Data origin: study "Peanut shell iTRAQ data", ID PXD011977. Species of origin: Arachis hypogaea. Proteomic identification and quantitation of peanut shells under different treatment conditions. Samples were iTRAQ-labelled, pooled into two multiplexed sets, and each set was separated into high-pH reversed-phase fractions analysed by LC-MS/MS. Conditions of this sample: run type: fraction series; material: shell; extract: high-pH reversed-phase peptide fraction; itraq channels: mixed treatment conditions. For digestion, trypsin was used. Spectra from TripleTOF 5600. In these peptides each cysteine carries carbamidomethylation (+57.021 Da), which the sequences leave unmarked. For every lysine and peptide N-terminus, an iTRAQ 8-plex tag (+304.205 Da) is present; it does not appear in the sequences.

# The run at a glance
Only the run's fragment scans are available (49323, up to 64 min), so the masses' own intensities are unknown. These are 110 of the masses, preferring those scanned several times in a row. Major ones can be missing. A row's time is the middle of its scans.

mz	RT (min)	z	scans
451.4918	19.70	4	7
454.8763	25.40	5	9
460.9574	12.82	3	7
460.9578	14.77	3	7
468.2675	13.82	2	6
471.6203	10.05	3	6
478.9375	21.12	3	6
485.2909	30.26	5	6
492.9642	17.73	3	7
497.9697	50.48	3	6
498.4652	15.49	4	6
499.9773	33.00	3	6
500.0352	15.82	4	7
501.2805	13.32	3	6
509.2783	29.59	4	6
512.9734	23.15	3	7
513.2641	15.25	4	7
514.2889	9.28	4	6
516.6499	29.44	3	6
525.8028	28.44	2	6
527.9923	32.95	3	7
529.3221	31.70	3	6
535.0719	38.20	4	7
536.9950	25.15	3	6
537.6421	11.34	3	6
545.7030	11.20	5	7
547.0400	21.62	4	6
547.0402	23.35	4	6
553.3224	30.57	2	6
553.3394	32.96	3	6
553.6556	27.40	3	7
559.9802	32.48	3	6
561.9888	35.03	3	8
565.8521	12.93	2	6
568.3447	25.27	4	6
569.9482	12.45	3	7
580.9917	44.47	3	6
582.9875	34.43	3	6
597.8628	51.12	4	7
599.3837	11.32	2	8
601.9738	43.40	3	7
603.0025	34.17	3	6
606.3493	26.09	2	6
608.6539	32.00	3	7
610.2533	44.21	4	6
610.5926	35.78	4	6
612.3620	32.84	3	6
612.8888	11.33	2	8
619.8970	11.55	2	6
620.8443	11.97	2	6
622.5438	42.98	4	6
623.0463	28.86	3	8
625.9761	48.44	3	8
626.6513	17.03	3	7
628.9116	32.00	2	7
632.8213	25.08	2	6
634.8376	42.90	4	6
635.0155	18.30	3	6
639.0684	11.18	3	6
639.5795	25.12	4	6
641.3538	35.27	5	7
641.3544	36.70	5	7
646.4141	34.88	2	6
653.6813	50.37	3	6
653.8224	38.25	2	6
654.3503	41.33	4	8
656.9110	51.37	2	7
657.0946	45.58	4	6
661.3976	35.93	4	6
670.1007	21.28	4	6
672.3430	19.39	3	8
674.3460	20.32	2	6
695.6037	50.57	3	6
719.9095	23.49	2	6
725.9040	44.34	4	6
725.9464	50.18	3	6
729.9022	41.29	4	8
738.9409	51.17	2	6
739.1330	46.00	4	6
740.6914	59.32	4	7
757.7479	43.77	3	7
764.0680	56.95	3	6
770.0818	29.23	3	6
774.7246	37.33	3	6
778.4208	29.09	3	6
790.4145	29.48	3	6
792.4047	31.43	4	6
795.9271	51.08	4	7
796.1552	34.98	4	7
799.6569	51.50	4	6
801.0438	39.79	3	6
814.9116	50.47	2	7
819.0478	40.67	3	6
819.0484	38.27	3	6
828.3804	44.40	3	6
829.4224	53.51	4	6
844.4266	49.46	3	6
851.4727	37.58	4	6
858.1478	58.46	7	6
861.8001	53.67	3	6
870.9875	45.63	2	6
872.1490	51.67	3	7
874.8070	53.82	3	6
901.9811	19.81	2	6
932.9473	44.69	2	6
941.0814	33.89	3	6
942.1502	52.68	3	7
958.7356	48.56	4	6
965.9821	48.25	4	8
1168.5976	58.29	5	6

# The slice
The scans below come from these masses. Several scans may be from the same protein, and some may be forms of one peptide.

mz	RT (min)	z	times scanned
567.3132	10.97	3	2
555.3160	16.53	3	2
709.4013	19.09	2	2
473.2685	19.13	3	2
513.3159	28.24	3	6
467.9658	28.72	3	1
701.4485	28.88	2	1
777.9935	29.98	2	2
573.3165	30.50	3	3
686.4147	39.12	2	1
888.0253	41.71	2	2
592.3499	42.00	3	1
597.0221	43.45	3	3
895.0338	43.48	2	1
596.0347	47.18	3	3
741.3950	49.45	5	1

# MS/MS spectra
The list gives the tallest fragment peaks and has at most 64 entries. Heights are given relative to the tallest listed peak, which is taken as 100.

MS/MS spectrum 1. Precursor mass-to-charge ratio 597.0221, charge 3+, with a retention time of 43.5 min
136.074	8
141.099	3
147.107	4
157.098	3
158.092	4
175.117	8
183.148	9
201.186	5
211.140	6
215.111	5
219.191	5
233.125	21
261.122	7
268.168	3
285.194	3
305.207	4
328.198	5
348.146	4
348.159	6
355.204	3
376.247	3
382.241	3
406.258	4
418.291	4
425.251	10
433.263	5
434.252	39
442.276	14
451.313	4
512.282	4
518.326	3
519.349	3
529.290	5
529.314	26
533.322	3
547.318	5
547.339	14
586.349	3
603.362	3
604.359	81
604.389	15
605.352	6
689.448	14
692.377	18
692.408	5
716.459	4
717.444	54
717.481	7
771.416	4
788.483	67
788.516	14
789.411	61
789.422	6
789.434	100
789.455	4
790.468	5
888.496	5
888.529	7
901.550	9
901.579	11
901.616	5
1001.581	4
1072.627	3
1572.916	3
Ranking: {"ELGIAIVPYSPLGR": "secure"}
Matched peaks: imm(Y) (136.074); y1-NH3 (158.092); y1 (175.117); y2-NH3 (215.111); PY internal (261.122); PLG internal (268.168); y3-NH3 (328.198); a1 (406.258); y4-NH3 (425.251); b1 (434.252); y4 (442.276); y5-NH3 (512.282); a2 (519.349); y5 (529.314); b2 (547.339); b3-H2O (586.349); b3 (604.359); a4 (689.448); y6 (692.377); b4 (717.444); y7-H2O (771.416); b5 (788.483); y7 (789.422); y8 (888.496); b6 (901.579); y9 (1001.581); y10 (1072.627)

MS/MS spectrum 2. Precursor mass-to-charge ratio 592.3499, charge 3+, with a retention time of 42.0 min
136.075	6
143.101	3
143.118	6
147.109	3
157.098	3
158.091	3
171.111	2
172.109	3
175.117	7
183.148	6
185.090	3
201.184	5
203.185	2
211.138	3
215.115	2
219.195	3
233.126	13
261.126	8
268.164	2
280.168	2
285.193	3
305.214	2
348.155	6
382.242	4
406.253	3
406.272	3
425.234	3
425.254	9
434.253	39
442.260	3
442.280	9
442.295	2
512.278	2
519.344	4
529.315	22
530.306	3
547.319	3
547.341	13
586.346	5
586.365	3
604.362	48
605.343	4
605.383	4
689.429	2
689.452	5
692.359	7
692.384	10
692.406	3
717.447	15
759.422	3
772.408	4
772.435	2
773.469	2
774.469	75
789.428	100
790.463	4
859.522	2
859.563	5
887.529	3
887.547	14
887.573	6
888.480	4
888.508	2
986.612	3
Ranking: {"ELGIGIVPYSPLGR": "secure"}
Matched peaks: imm(Y) (136.075); LG-CO internal (143.118); SP-CO internal (157.098); y1-NH3 (158.091); LG internal (171.111); y1 (175.117); SP internal (185.090); y2-NH3 (215.115); PY internal (261.126); PLG internal (268.164); cleaved tag (305.214); PYS internal (348.155); a1 (406.253); y4-NH3 (425.254); b1 (434.253); y4 (442.280); y5-NH3 (512.278); a2 (519.344); y5 (529.315); b2 (547.341); y11 2+ (586.346); b3 (604.362); a4 (689.452); y6 (692.384); b4 (717.447); y7-NH3 (772.408); b5 (774.469); y7 (789.428); a6 (859.563); b6 (887.547); y8 (888.480); b7 (986.612)

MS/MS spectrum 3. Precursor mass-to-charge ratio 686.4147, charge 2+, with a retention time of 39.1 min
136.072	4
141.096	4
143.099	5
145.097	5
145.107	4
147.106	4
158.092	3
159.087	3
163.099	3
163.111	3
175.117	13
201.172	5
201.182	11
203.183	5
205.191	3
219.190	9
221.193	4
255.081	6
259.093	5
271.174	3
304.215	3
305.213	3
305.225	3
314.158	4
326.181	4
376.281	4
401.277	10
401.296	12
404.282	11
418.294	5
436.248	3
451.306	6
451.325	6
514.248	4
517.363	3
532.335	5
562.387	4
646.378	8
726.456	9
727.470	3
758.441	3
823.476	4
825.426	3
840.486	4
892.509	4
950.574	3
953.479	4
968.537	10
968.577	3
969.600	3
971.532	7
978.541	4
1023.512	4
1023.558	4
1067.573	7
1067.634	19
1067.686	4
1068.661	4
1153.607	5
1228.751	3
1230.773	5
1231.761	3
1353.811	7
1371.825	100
Ranking: {"VQNPLDLLR": "secure"}
Matched peaks: y1-NH3 (158.092); y1 (175.117); y2-NH3 (271.174); a1 (376.281); y3 (401.277); b1 (404.282); b2 (532.335); b3 (646.378); y6 (726.456); y7-NH3 (823.476); y7 (840.486); y8 (968.537); b6 (971.532); b7-NH3 (1067.573)

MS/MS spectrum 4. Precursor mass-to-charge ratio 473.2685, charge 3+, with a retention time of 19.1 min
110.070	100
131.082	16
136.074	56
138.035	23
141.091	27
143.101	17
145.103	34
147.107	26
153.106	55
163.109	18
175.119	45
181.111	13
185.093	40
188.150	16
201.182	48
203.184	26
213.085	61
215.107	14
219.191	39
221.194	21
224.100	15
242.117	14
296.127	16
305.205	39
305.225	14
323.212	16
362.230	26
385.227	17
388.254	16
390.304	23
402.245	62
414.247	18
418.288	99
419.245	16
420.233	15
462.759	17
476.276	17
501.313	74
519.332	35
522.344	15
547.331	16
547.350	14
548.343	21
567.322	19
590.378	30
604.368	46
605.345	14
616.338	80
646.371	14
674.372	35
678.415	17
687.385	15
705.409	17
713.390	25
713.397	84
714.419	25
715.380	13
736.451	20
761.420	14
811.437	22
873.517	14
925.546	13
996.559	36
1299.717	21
Ranking: {"LEGTPDVGGLR": "favoured", "IEGTPDVGGLR": "outside chance"}
These differ only by I and L, which have the same mass.
Matched peaks for the first candidate: y1 (175.119); y4-NH3 (385.227); a1 (390.304); y4 (402.245); y5 (501.313); b2 (547.331); b3 (604.368); y6 (616.338); b4-H2O (687.385); b4 (705.409); y7 (713.397)

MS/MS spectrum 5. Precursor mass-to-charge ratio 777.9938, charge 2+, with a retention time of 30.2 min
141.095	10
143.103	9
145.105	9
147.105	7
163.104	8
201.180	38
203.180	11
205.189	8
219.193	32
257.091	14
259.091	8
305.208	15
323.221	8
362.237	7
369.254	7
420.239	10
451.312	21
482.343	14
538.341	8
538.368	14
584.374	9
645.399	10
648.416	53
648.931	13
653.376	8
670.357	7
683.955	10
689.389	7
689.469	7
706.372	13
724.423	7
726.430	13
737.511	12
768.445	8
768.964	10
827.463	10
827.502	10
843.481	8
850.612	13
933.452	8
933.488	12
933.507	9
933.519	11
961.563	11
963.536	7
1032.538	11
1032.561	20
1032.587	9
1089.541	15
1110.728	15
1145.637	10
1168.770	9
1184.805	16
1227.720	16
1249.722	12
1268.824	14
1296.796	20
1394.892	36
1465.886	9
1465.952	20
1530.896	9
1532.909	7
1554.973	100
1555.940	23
Ranking: {"KLLFGQVAA": "secure"}
Matched peaks: b6 2+ (648.416); b1 (737.511); b2 (850.612); b4 (1110.728); b7 (1394.892); b8 (1465.952); precursor (1554.973)

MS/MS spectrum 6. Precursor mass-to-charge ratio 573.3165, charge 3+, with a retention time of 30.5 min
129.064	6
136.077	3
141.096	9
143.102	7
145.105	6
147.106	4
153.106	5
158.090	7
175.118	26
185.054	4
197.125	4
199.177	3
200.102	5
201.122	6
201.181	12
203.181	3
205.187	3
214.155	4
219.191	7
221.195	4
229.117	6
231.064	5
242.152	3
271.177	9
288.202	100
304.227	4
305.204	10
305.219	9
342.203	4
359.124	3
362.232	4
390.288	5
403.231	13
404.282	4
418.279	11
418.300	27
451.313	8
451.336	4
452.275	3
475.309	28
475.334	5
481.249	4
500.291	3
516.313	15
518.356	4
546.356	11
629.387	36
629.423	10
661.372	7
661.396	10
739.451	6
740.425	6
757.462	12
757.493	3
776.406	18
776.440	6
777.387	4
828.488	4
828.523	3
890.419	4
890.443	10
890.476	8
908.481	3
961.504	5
Ranking: {"LGADDNAQLLDIR": "secure"}
Matched peaks: GA internal (129.064); y1-NH3 (158.090); y1 (175.118); AQ internal (200.102); LD-CO internal (201.122); LD internal (229.117); y2-NH3 (271.177); y2 (288.202); LLD internal (342.203); y3 (403.231); b1 (418.300); b2 (475.309); y4 (516.313); a3 (518.356); b3 (546.356); y5 (629.387); b4 (661.372); y6-H2O (739.451); y6-NH3 (740.425); y6 (757.462); b5 (776.406); y7 (828.488); b6 (890.443); b7 (961.504)

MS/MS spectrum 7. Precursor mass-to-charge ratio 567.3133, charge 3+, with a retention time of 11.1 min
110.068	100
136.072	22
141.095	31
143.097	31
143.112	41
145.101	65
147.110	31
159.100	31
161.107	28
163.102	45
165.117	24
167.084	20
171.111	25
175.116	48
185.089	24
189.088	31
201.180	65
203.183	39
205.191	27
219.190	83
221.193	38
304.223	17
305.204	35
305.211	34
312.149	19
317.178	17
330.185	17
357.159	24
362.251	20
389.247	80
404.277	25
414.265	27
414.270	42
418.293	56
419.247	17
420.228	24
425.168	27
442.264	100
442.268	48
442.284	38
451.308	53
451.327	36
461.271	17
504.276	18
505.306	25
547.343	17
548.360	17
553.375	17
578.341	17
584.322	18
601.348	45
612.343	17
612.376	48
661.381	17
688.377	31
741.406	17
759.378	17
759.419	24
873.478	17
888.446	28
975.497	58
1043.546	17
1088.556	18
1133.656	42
Ranking: {"HIGLSEASPDTIR": "probable"}
Matched peaks: y1 (175.116); cleaved tag (305.211); y3 (389.247); a1 (414.270); y12 3+ (420.228); b1 (442.268); y4 (504.276); b3 (612.376); y8 (888.446); y10 (1088.556)

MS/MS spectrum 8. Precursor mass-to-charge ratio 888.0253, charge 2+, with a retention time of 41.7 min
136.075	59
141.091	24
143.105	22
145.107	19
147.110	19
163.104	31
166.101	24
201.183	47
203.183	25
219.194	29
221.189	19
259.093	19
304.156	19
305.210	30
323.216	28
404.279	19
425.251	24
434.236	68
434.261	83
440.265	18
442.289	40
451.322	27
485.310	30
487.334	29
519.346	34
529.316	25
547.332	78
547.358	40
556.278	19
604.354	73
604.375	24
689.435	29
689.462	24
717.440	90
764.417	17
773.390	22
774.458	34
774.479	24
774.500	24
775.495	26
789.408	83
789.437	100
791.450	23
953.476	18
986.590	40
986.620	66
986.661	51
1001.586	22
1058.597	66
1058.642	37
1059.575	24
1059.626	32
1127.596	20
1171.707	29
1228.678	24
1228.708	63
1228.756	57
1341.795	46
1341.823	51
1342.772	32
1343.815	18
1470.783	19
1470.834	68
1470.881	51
The same neutral mass as scan 2, in a different charge state and at about the same time. Recurring here: scan 2's b1, b2, b3, b4, b5, b7, y5 and y7.
Ranking: {"ELGIGIVPYSPLGR": "secure"}
Matched peaks: imm(Y) (136.075); y4-NH3 (425.251); b1 (434.261); a2 (519.346); y5 (529.316); b2 (547.332); b3 (604.354); b4 (717.440); b5 (774.458); y7 (789.437); b7 (986.620); y9 (1001.586); y10 (1058.597); y12 (1228.708); y13 (1341.795)

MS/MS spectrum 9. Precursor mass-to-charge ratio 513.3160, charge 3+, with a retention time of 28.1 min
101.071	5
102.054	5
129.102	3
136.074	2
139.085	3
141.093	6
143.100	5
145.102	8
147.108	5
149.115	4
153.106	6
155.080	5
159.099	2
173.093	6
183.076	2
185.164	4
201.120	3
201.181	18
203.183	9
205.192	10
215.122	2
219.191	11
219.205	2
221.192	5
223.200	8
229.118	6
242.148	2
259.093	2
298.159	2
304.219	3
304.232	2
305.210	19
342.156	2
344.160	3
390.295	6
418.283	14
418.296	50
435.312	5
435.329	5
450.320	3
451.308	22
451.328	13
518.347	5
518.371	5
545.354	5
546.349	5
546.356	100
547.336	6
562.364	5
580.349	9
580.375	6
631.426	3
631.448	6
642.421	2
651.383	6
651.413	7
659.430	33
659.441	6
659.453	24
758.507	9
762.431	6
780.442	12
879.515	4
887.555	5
Ranking: {"LQLVEAEK": "secure"}
Matched peaks: imm(Q) (101.071); imm(E) (102.054); cleaved tag (305.210); b1 (418.296); b2 (546.356); a3 (631.448); b3-NH3 (642.421); b3 (659.441); b4 (758.507); y4-H2O (762.431); y4 (780.442); y5 (879.515); b5 (887.555)

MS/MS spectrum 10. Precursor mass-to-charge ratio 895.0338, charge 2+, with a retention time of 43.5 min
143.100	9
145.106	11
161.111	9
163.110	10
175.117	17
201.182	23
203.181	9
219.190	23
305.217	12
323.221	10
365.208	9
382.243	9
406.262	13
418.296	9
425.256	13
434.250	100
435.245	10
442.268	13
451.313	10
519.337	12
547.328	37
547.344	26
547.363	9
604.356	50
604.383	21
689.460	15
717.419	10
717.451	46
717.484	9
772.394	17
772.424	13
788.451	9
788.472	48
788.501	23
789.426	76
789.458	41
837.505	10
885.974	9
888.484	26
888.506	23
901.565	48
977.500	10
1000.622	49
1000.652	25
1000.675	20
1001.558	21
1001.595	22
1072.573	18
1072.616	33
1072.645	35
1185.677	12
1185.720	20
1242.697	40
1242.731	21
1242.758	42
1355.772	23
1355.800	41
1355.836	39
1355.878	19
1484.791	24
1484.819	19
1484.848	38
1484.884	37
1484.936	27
Same neutral mass as scan 1, at another charge and at about the same time. Recurring here: that scan's b4, b5, b6, y1, y7, y8, y9 and y10.
Ranking: {"ELGIAIVPYSPLGR": "secure"}
Matched peaks: y1 (175.117); a1 (406.262); y4-NH3 (425.256); b1 (434.250); a2 (519.337); b2 (547.344); b3 (604.356); b4 (717.451); y7-NH3 (772.394); b5 (788.472); y7 (789.426); y8 (888.484); b6 (901.565); b7 (1000.622); y9 (1001.595); y10 (1072.616); y11 (1185.720); y12 (1242.731); y13 (1355.800)

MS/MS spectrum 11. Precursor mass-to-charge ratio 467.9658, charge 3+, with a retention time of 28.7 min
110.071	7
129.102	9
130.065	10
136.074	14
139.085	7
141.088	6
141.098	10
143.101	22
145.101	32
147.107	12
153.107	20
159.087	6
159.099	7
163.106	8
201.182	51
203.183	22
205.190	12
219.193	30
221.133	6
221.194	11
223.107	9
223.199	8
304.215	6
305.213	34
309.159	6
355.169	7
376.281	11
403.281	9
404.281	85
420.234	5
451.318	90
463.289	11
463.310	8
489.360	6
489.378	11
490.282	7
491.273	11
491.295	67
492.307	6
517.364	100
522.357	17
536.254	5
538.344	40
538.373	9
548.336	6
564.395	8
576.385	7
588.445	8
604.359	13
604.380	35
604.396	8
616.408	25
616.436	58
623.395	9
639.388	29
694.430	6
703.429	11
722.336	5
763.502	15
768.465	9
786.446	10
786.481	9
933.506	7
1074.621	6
Ranking: {"VLVFTSK": "secure"}
Matched peaks: cleaved tag (305.213); a1 (376.281); b1 (404.281); y1 (451.318); a2 (489.378); y6-NH3 2+ (491.295); b2 (517.364); y2 (538.344); a3 (588.445); b3 (616.436); y3 (639.388); b4 (763.502); y4-H2O (768.465); y4 (786.481)

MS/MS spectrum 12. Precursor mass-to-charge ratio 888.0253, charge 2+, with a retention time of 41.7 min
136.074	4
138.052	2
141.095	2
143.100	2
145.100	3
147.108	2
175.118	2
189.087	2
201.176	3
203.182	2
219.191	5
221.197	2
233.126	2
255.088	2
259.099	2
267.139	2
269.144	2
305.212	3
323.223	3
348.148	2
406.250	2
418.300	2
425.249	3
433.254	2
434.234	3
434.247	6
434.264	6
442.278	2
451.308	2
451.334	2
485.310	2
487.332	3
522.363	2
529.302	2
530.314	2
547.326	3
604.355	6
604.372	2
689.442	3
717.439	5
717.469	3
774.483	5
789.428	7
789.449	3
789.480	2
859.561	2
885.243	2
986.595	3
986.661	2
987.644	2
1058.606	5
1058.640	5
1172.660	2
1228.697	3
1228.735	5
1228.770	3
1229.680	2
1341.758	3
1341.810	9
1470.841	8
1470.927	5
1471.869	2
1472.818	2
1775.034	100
The same precursor as scan 8 and at about the same time. Recurring here: that scan's b3, b4, y7, y10, y12 and y13.
Ranking: {"ELGIGIVPYSPLGR": "secure"}
Matched peaks: imm(Y) (136.074); y1 (175.118); cleaved tag (305.212); y4-NH3 (425.249); b1 (434.247); y4 (442.278); y5 (529.302); b3 (604.355); a4 (689.442); b4 (717.439); y7 (789.428); y10 (1058.606); y12 (1228.697); b9-H2O (1228.735); y13 (1341.810); precursor (1775.034)

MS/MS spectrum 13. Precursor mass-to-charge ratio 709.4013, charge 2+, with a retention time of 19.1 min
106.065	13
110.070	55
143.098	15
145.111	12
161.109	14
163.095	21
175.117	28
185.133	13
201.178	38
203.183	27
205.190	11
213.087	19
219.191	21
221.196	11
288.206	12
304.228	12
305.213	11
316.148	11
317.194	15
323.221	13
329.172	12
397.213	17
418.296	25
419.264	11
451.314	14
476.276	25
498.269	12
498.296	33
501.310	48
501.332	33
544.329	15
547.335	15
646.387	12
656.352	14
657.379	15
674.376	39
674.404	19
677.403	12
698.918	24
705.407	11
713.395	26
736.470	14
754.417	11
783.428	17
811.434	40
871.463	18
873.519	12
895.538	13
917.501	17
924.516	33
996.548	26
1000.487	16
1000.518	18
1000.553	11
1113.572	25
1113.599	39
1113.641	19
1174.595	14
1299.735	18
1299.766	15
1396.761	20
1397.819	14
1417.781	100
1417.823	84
Ranking: {"LEGTPDVGGLR": "favoured", "IEGTPDVGGLR": "outside chance"}
These differ only by I and L, which have the same mass.
Matched peaks for the first candidate: y1 (175.117); y2 (288.206); cleaved tag (305.213); b1 (418.296); y5 (501.310); b2 (547.335); b4 (705.407); y7 (713.395); y9 (871.463); b6 (917.501); y10 (1000.518)

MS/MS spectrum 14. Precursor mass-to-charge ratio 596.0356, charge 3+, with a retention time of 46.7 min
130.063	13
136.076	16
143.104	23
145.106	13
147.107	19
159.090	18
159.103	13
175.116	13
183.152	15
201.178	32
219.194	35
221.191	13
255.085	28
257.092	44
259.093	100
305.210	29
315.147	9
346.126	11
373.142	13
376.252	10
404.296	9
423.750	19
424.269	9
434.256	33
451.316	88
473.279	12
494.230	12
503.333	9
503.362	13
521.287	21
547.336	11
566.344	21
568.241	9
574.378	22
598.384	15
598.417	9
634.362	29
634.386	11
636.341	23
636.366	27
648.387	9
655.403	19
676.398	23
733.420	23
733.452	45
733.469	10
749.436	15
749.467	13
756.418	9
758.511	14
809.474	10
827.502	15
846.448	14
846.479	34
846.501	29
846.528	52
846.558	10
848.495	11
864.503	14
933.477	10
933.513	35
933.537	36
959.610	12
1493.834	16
Ranking: {"TDLVILATGFK": "secure"}
Matched peaks: cleaved tag (305.210); y1 (451.316); b2 (521.287); y2 (598.384); b3 (634.362); y3 (655.403); b4 (733.452); y5-H2O (809.474); y5 (827.502); b5 (846.528); b6 (959.610)

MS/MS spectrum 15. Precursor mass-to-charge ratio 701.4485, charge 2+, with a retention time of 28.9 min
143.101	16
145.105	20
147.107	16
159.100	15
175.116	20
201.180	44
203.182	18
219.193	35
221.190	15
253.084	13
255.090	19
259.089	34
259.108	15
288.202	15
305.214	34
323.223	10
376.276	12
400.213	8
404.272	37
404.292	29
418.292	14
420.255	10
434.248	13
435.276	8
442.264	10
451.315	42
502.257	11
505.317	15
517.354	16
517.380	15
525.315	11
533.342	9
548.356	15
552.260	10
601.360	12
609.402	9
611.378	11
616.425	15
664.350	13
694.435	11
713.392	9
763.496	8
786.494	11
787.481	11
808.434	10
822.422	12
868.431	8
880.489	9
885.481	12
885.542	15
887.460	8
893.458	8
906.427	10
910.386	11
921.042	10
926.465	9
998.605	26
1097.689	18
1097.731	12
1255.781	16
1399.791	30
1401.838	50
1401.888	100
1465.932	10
The same neutral mass as scan 11, at another charge and at about the same time. Recurring here: scan 11's b1, b2, b3, b4 and y1.
Ranking: {"VLVFTSK": "probable"}
Matched peaks: a1 (376.276); b1 (404.272); y1 (451.315); b2 (517.354); b3 (616.425); b4 (763.496); y5 (885.542); y6 (998.605); precursor (1401.888)

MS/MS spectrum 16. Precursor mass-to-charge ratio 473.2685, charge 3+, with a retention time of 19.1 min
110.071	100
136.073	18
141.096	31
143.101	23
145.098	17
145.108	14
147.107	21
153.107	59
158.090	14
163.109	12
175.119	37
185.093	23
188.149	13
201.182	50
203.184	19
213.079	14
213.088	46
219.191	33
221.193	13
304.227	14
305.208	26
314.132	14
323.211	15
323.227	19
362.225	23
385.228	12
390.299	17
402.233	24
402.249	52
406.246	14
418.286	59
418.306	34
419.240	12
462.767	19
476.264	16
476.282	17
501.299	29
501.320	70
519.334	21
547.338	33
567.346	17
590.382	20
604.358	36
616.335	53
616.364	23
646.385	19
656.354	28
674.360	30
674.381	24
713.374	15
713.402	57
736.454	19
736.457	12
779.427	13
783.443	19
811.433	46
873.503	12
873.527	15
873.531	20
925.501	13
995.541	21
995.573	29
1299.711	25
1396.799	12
Ranking: {"LEGTPDVGGLR": "favoured", "IEGTPDVGGLR": "outside chance"}
These differ only by I and L, which have the same mass.
Matched peaks for the first candidate: y1-NH3 (158.090); y1 (175.119); a1 (390.299); y4 (402.249); y5 (501.320); b2 (547.338); b3 (604.358); y6 (616.335); y7 (713.402)

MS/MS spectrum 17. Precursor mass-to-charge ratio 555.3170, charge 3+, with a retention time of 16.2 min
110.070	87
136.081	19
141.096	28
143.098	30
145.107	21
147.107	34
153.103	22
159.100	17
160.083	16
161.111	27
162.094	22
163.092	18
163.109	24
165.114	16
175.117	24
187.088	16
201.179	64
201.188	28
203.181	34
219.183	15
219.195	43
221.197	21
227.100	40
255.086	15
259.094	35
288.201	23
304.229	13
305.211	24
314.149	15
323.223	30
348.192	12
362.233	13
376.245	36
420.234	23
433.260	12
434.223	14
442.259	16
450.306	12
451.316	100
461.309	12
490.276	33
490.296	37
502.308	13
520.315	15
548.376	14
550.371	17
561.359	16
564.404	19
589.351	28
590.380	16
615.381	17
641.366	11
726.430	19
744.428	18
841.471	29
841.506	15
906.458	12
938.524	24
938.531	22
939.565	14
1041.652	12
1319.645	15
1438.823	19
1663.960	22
Ranking: {"ANVHPPEIIVDR": "secure"}
Matched peaks: imm(H) (110.070); y1 (175.117); cleaved tag (305.211); b1 (376.245); b2 (490.296); y4 (502.308); a3 (561.359); b3 (589.351); y5 (615.381); b4 (726.430); y6 (744.428); y7 (841.471); y8 (938.531)

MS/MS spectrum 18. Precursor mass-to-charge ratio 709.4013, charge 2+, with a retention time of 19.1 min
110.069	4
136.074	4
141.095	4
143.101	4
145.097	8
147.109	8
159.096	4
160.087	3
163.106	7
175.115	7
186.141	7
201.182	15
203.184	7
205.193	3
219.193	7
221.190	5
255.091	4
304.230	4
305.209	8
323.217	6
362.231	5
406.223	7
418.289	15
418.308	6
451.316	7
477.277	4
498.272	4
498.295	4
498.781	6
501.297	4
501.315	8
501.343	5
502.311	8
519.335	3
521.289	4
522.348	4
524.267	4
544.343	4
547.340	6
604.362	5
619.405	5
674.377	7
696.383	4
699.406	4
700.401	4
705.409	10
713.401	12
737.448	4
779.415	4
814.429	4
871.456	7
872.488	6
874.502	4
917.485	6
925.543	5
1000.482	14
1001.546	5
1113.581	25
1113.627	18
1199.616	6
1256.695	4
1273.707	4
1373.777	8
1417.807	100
Ranking: {"LEGTPDVGGLR": "favoured", "IEGTPDVGGLR": "outside chance"}
These differ only by I and L, which have the same mass.
Matched peaks for the first candidate: y1 (175.115); cleaved tag (305.209); b1 (418.289); y5 (501.315); a2 (519.335); b2 (547.340); b3 (604.362); precursor-H2O 2+ (700.401); b4 (705.409); y7 (713.401); y8 (814.429); y9 (871.456); b6 (917.485)

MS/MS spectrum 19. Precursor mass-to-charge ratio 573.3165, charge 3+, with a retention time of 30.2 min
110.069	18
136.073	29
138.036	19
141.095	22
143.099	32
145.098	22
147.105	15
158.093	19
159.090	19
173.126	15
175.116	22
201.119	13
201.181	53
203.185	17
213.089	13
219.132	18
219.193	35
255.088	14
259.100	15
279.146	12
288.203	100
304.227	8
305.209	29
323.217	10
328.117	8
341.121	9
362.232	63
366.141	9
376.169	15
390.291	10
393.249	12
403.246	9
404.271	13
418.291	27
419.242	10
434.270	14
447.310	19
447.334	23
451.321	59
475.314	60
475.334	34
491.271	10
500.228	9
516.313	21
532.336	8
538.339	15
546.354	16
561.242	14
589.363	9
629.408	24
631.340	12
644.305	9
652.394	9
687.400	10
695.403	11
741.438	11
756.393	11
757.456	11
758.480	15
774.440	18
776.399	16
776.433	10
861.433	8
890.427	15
The same precursor as scan 6 and at about the same time. Shared peaks include scan 6's b1, b2, b3, b5, y1, y2, y4 and y6.
Ranking: {"LGADDNAQLLDIR": "secure"}
Matched peaks: y1-NH3 (158.093); y1 (175.116); y2 (288.203); cleaved tag (305.209); b1 (418.291); b2 (475.314); y4 (516.313); b3 (546.354); y5 (629.408); y6 (757.456); b5 (776.399)

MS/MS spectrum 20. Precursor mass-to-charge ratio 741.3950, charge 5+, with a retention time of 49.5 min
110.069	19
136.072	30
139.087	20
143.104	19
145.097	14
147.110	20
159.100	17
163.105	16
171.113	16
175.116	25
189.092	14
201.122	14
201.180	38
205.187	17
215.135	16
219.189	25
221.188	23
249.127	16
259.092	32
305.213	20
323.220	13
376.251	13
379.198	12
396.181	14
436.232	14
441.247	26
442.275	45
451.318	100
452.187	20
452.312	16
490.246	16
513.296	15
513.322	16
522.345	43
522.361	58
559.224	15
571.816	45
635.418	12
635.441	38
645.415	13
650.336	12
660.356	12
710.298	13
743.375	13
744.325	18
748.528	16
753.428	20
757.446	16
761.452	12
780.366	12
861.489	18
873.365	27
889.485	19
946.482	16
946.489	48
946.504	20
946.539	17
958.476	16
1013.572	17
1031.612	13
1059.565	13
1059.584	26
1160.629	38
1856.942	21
Ranking: {"HAFTQGITFFDTADIYGSNHANELLLAK": "probable"}
Matched peaks: imm(H) (110.069); cleaved tag (305.213); b5-H2O 2+ (436.232); b1 (442.275); y1 (451.318); HANE internal (452.187); y2 (522.361); b8-H2O 2+ (571.816); y3 (635.441); y4 (748.528); y11 2+ (757.446); a5 (861.489); b5 (889.485); b6 (946.504); b7 (1059.584); b8 (1160.629); b14 (1856.942)

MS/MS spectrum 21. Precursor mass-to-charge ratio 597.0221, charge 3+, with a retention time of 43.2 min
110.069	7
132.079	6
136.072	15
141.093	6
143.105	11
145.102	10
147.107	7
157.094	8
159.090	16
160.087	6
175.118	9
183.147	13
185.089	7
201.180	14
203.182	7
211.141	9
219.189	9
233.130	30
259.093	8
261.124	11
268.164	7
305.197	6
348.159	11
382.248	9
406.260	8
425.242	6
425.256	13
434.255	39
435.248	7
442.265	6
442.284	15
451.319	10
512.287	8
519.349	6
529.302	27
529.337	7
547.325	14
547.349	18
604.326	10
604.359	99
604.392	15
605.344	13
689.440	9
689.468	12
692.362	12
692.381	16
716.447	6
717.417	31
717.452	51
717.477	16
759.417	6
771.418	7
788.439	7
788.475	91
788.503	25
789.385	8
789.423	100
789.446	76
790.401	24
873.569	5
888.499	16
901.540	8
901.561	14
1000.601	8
Same precursor as scan 1 and at about the same time. The peaks in common include that scan's b5, b6, y1, y4, y5, y6, y7 and y8.
Ranking: {"ELGIAIVPYSPLGR": "secure"}
Matched peaks: y1 (175.118); PY-CO internal (233.130); PY internal (261.124); PLG internal (268.164); a1 (406.260); y4-NH3 (425.256); b1 (434.255); y4 (442.284); y5-NH3 (512.287); a2 (519.349); y5 (529.302); b2-H2O (529.337); b2 (547.349); b3 (604.359); y6 (692.381); b4 (717.452); y7-H2O (771.418); b5 (788.475); y7 (789.423); a6 (873.569); y8 (888.499); b6 (901.561)

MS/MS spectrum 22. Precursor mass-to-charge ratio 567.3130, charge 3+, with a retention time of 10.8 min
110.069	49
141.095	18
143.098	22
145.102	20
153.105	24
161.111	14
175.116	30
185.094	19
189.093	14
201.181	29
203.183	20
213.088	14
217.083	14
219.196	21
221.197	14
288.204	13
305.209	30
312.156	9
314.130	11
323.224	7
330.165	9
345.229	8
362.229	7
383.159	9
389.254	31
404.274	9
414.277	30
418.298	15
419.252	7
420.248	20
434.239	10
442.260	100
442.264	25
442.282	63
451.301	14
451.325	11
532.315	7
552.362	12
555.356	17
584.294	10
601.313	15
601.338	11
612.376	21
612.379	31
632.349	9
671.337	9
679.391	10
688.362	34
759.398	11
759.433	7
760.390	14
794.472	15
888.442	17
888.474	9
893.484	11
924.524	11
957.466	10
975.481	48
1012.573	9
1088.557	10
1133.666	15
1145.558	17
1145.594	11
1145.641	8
The same precursor as scan 7 and at about the same time. Recurring here: scan 7's b1, b3, y1, y3, y8 and y10.
Ranking: {"HIGLSEASPDTIR": "secure"}
Matched peaks: imm(H) (110.069); y1 (175.116); y2 (288.204); LSE-H2O internal (312.156); LSE internal (330.165); y3 (389.254); a1 (414.277); b1 (442.264); b2 (555.356); y5-NH3 (584.294); y5 (601.338); b3 (612.376); y6-NH3 (671.337); y6 (688.362); y7 (759.398); b5-H2O (794.472); y8 (888.442); y9-H2O (957.466); y9 (975.481); b7 (1012.573); y10 (1088.557); y11 (1145.594)

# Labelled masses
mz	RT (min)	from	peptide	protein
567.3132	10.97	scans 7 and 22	HIGLSEASPDTIR	NADP-dependent oxidoreductase domain-containing protein (A0A445CNX1)
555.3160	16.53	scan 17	ANVHPPEIIVDR	V-type proton ATPase subunit E (A0A445EIJ9)
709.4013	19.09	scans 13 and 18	LEGTPDVGGLR (I or L uncertain)	Rhodanese domain-containing protein (A0A445CPC8)
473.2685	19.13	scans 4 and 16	LEGTPDVGGLR (I or L uncertain)	Rhodanese domain-containing protein (A0A445CPC8)
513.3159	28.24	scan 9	LQLVEAEK	V-type proton ATPase subunit E (A0A445EIJ9)
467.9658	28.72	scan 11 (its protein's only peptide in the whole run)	VLVFTSK	PI-PLC X domain-containing protein (A0A444ZA86) (rests on one peptide)
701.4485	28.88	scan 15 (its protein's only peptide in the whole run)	VLVFTSK	PI-PLC X domain-containing protein (A0A444ZA86) (rests on one peptide)
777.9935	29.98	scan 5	KLLFGQVAA	V-type proton ATPase subunit E (A0A445EIJ9)
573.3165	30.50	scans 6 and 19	LGADDNAQLLDIR	Rhodanese domain-containing protein (A0A445CPC8)
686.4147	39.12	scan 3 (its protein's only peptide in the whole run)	VQNPLDLLR	Cardiolipin synthase (CMP-forming), mitochondrial (A0A445AW44) (rests on one peptide)
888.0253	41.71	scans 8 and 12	ELGIGIVPYSPLGR	NADP-dependent oxidoreductase domain-containing protein (A0A445CNX1)
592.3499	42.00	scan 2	ELGIGIVPYSPLGR	NADP-dependent oxidoreductase domain-containing protein (A0A445CNX1)
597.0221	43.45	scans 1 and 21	ELGIAIVPYSPLGR	NADP-dependent oxidoreductase domain-containing protein (A0A445CNX1)
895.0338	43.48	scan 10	ELGIAIVPYSPLGR	NADP-dependent oxidoreductase domain-containing protein (A0A445CNX1)
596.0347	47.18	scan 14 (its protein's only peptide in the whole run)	TDLVILATGFK	Flavin-containing monooxygenase (A0A445CXF2) (rests on one peptide)
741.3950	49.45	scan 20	HAFTQGITFFDTADIYGSNHANELLLAK	NADP-dependent oxidoreductase domain-containing protein (A0A445CNX1)

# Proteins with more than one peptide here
- Scans 1, 2, 7, 8, 10, 12, 20, 21 and 22: 4 peptides of NADP-dependent oxidoreductase domain-containing protein (Ahy_A06g027506, A0A445CNX1). These scans cover residues 52-79, 205-218, 1175-1187 and 1219-1232 of its 1361 residues.
- Scans 4, 6, 13, 16, 18 and 19: 2 peptides of Rhodanese domain-containing protein (Ahy_A06g027654, A0A445CPC8). These scans cover residues 147-159 and 166-176 of its 509 residues.
- Scans 5, 9 and 17: 3 peptides of V-type proton ATPase subunit E (Ahy_A02g009944, A0A445EIJ9). These scans cover residues 41-48, 157-168 and 222-230 of its 230 residues.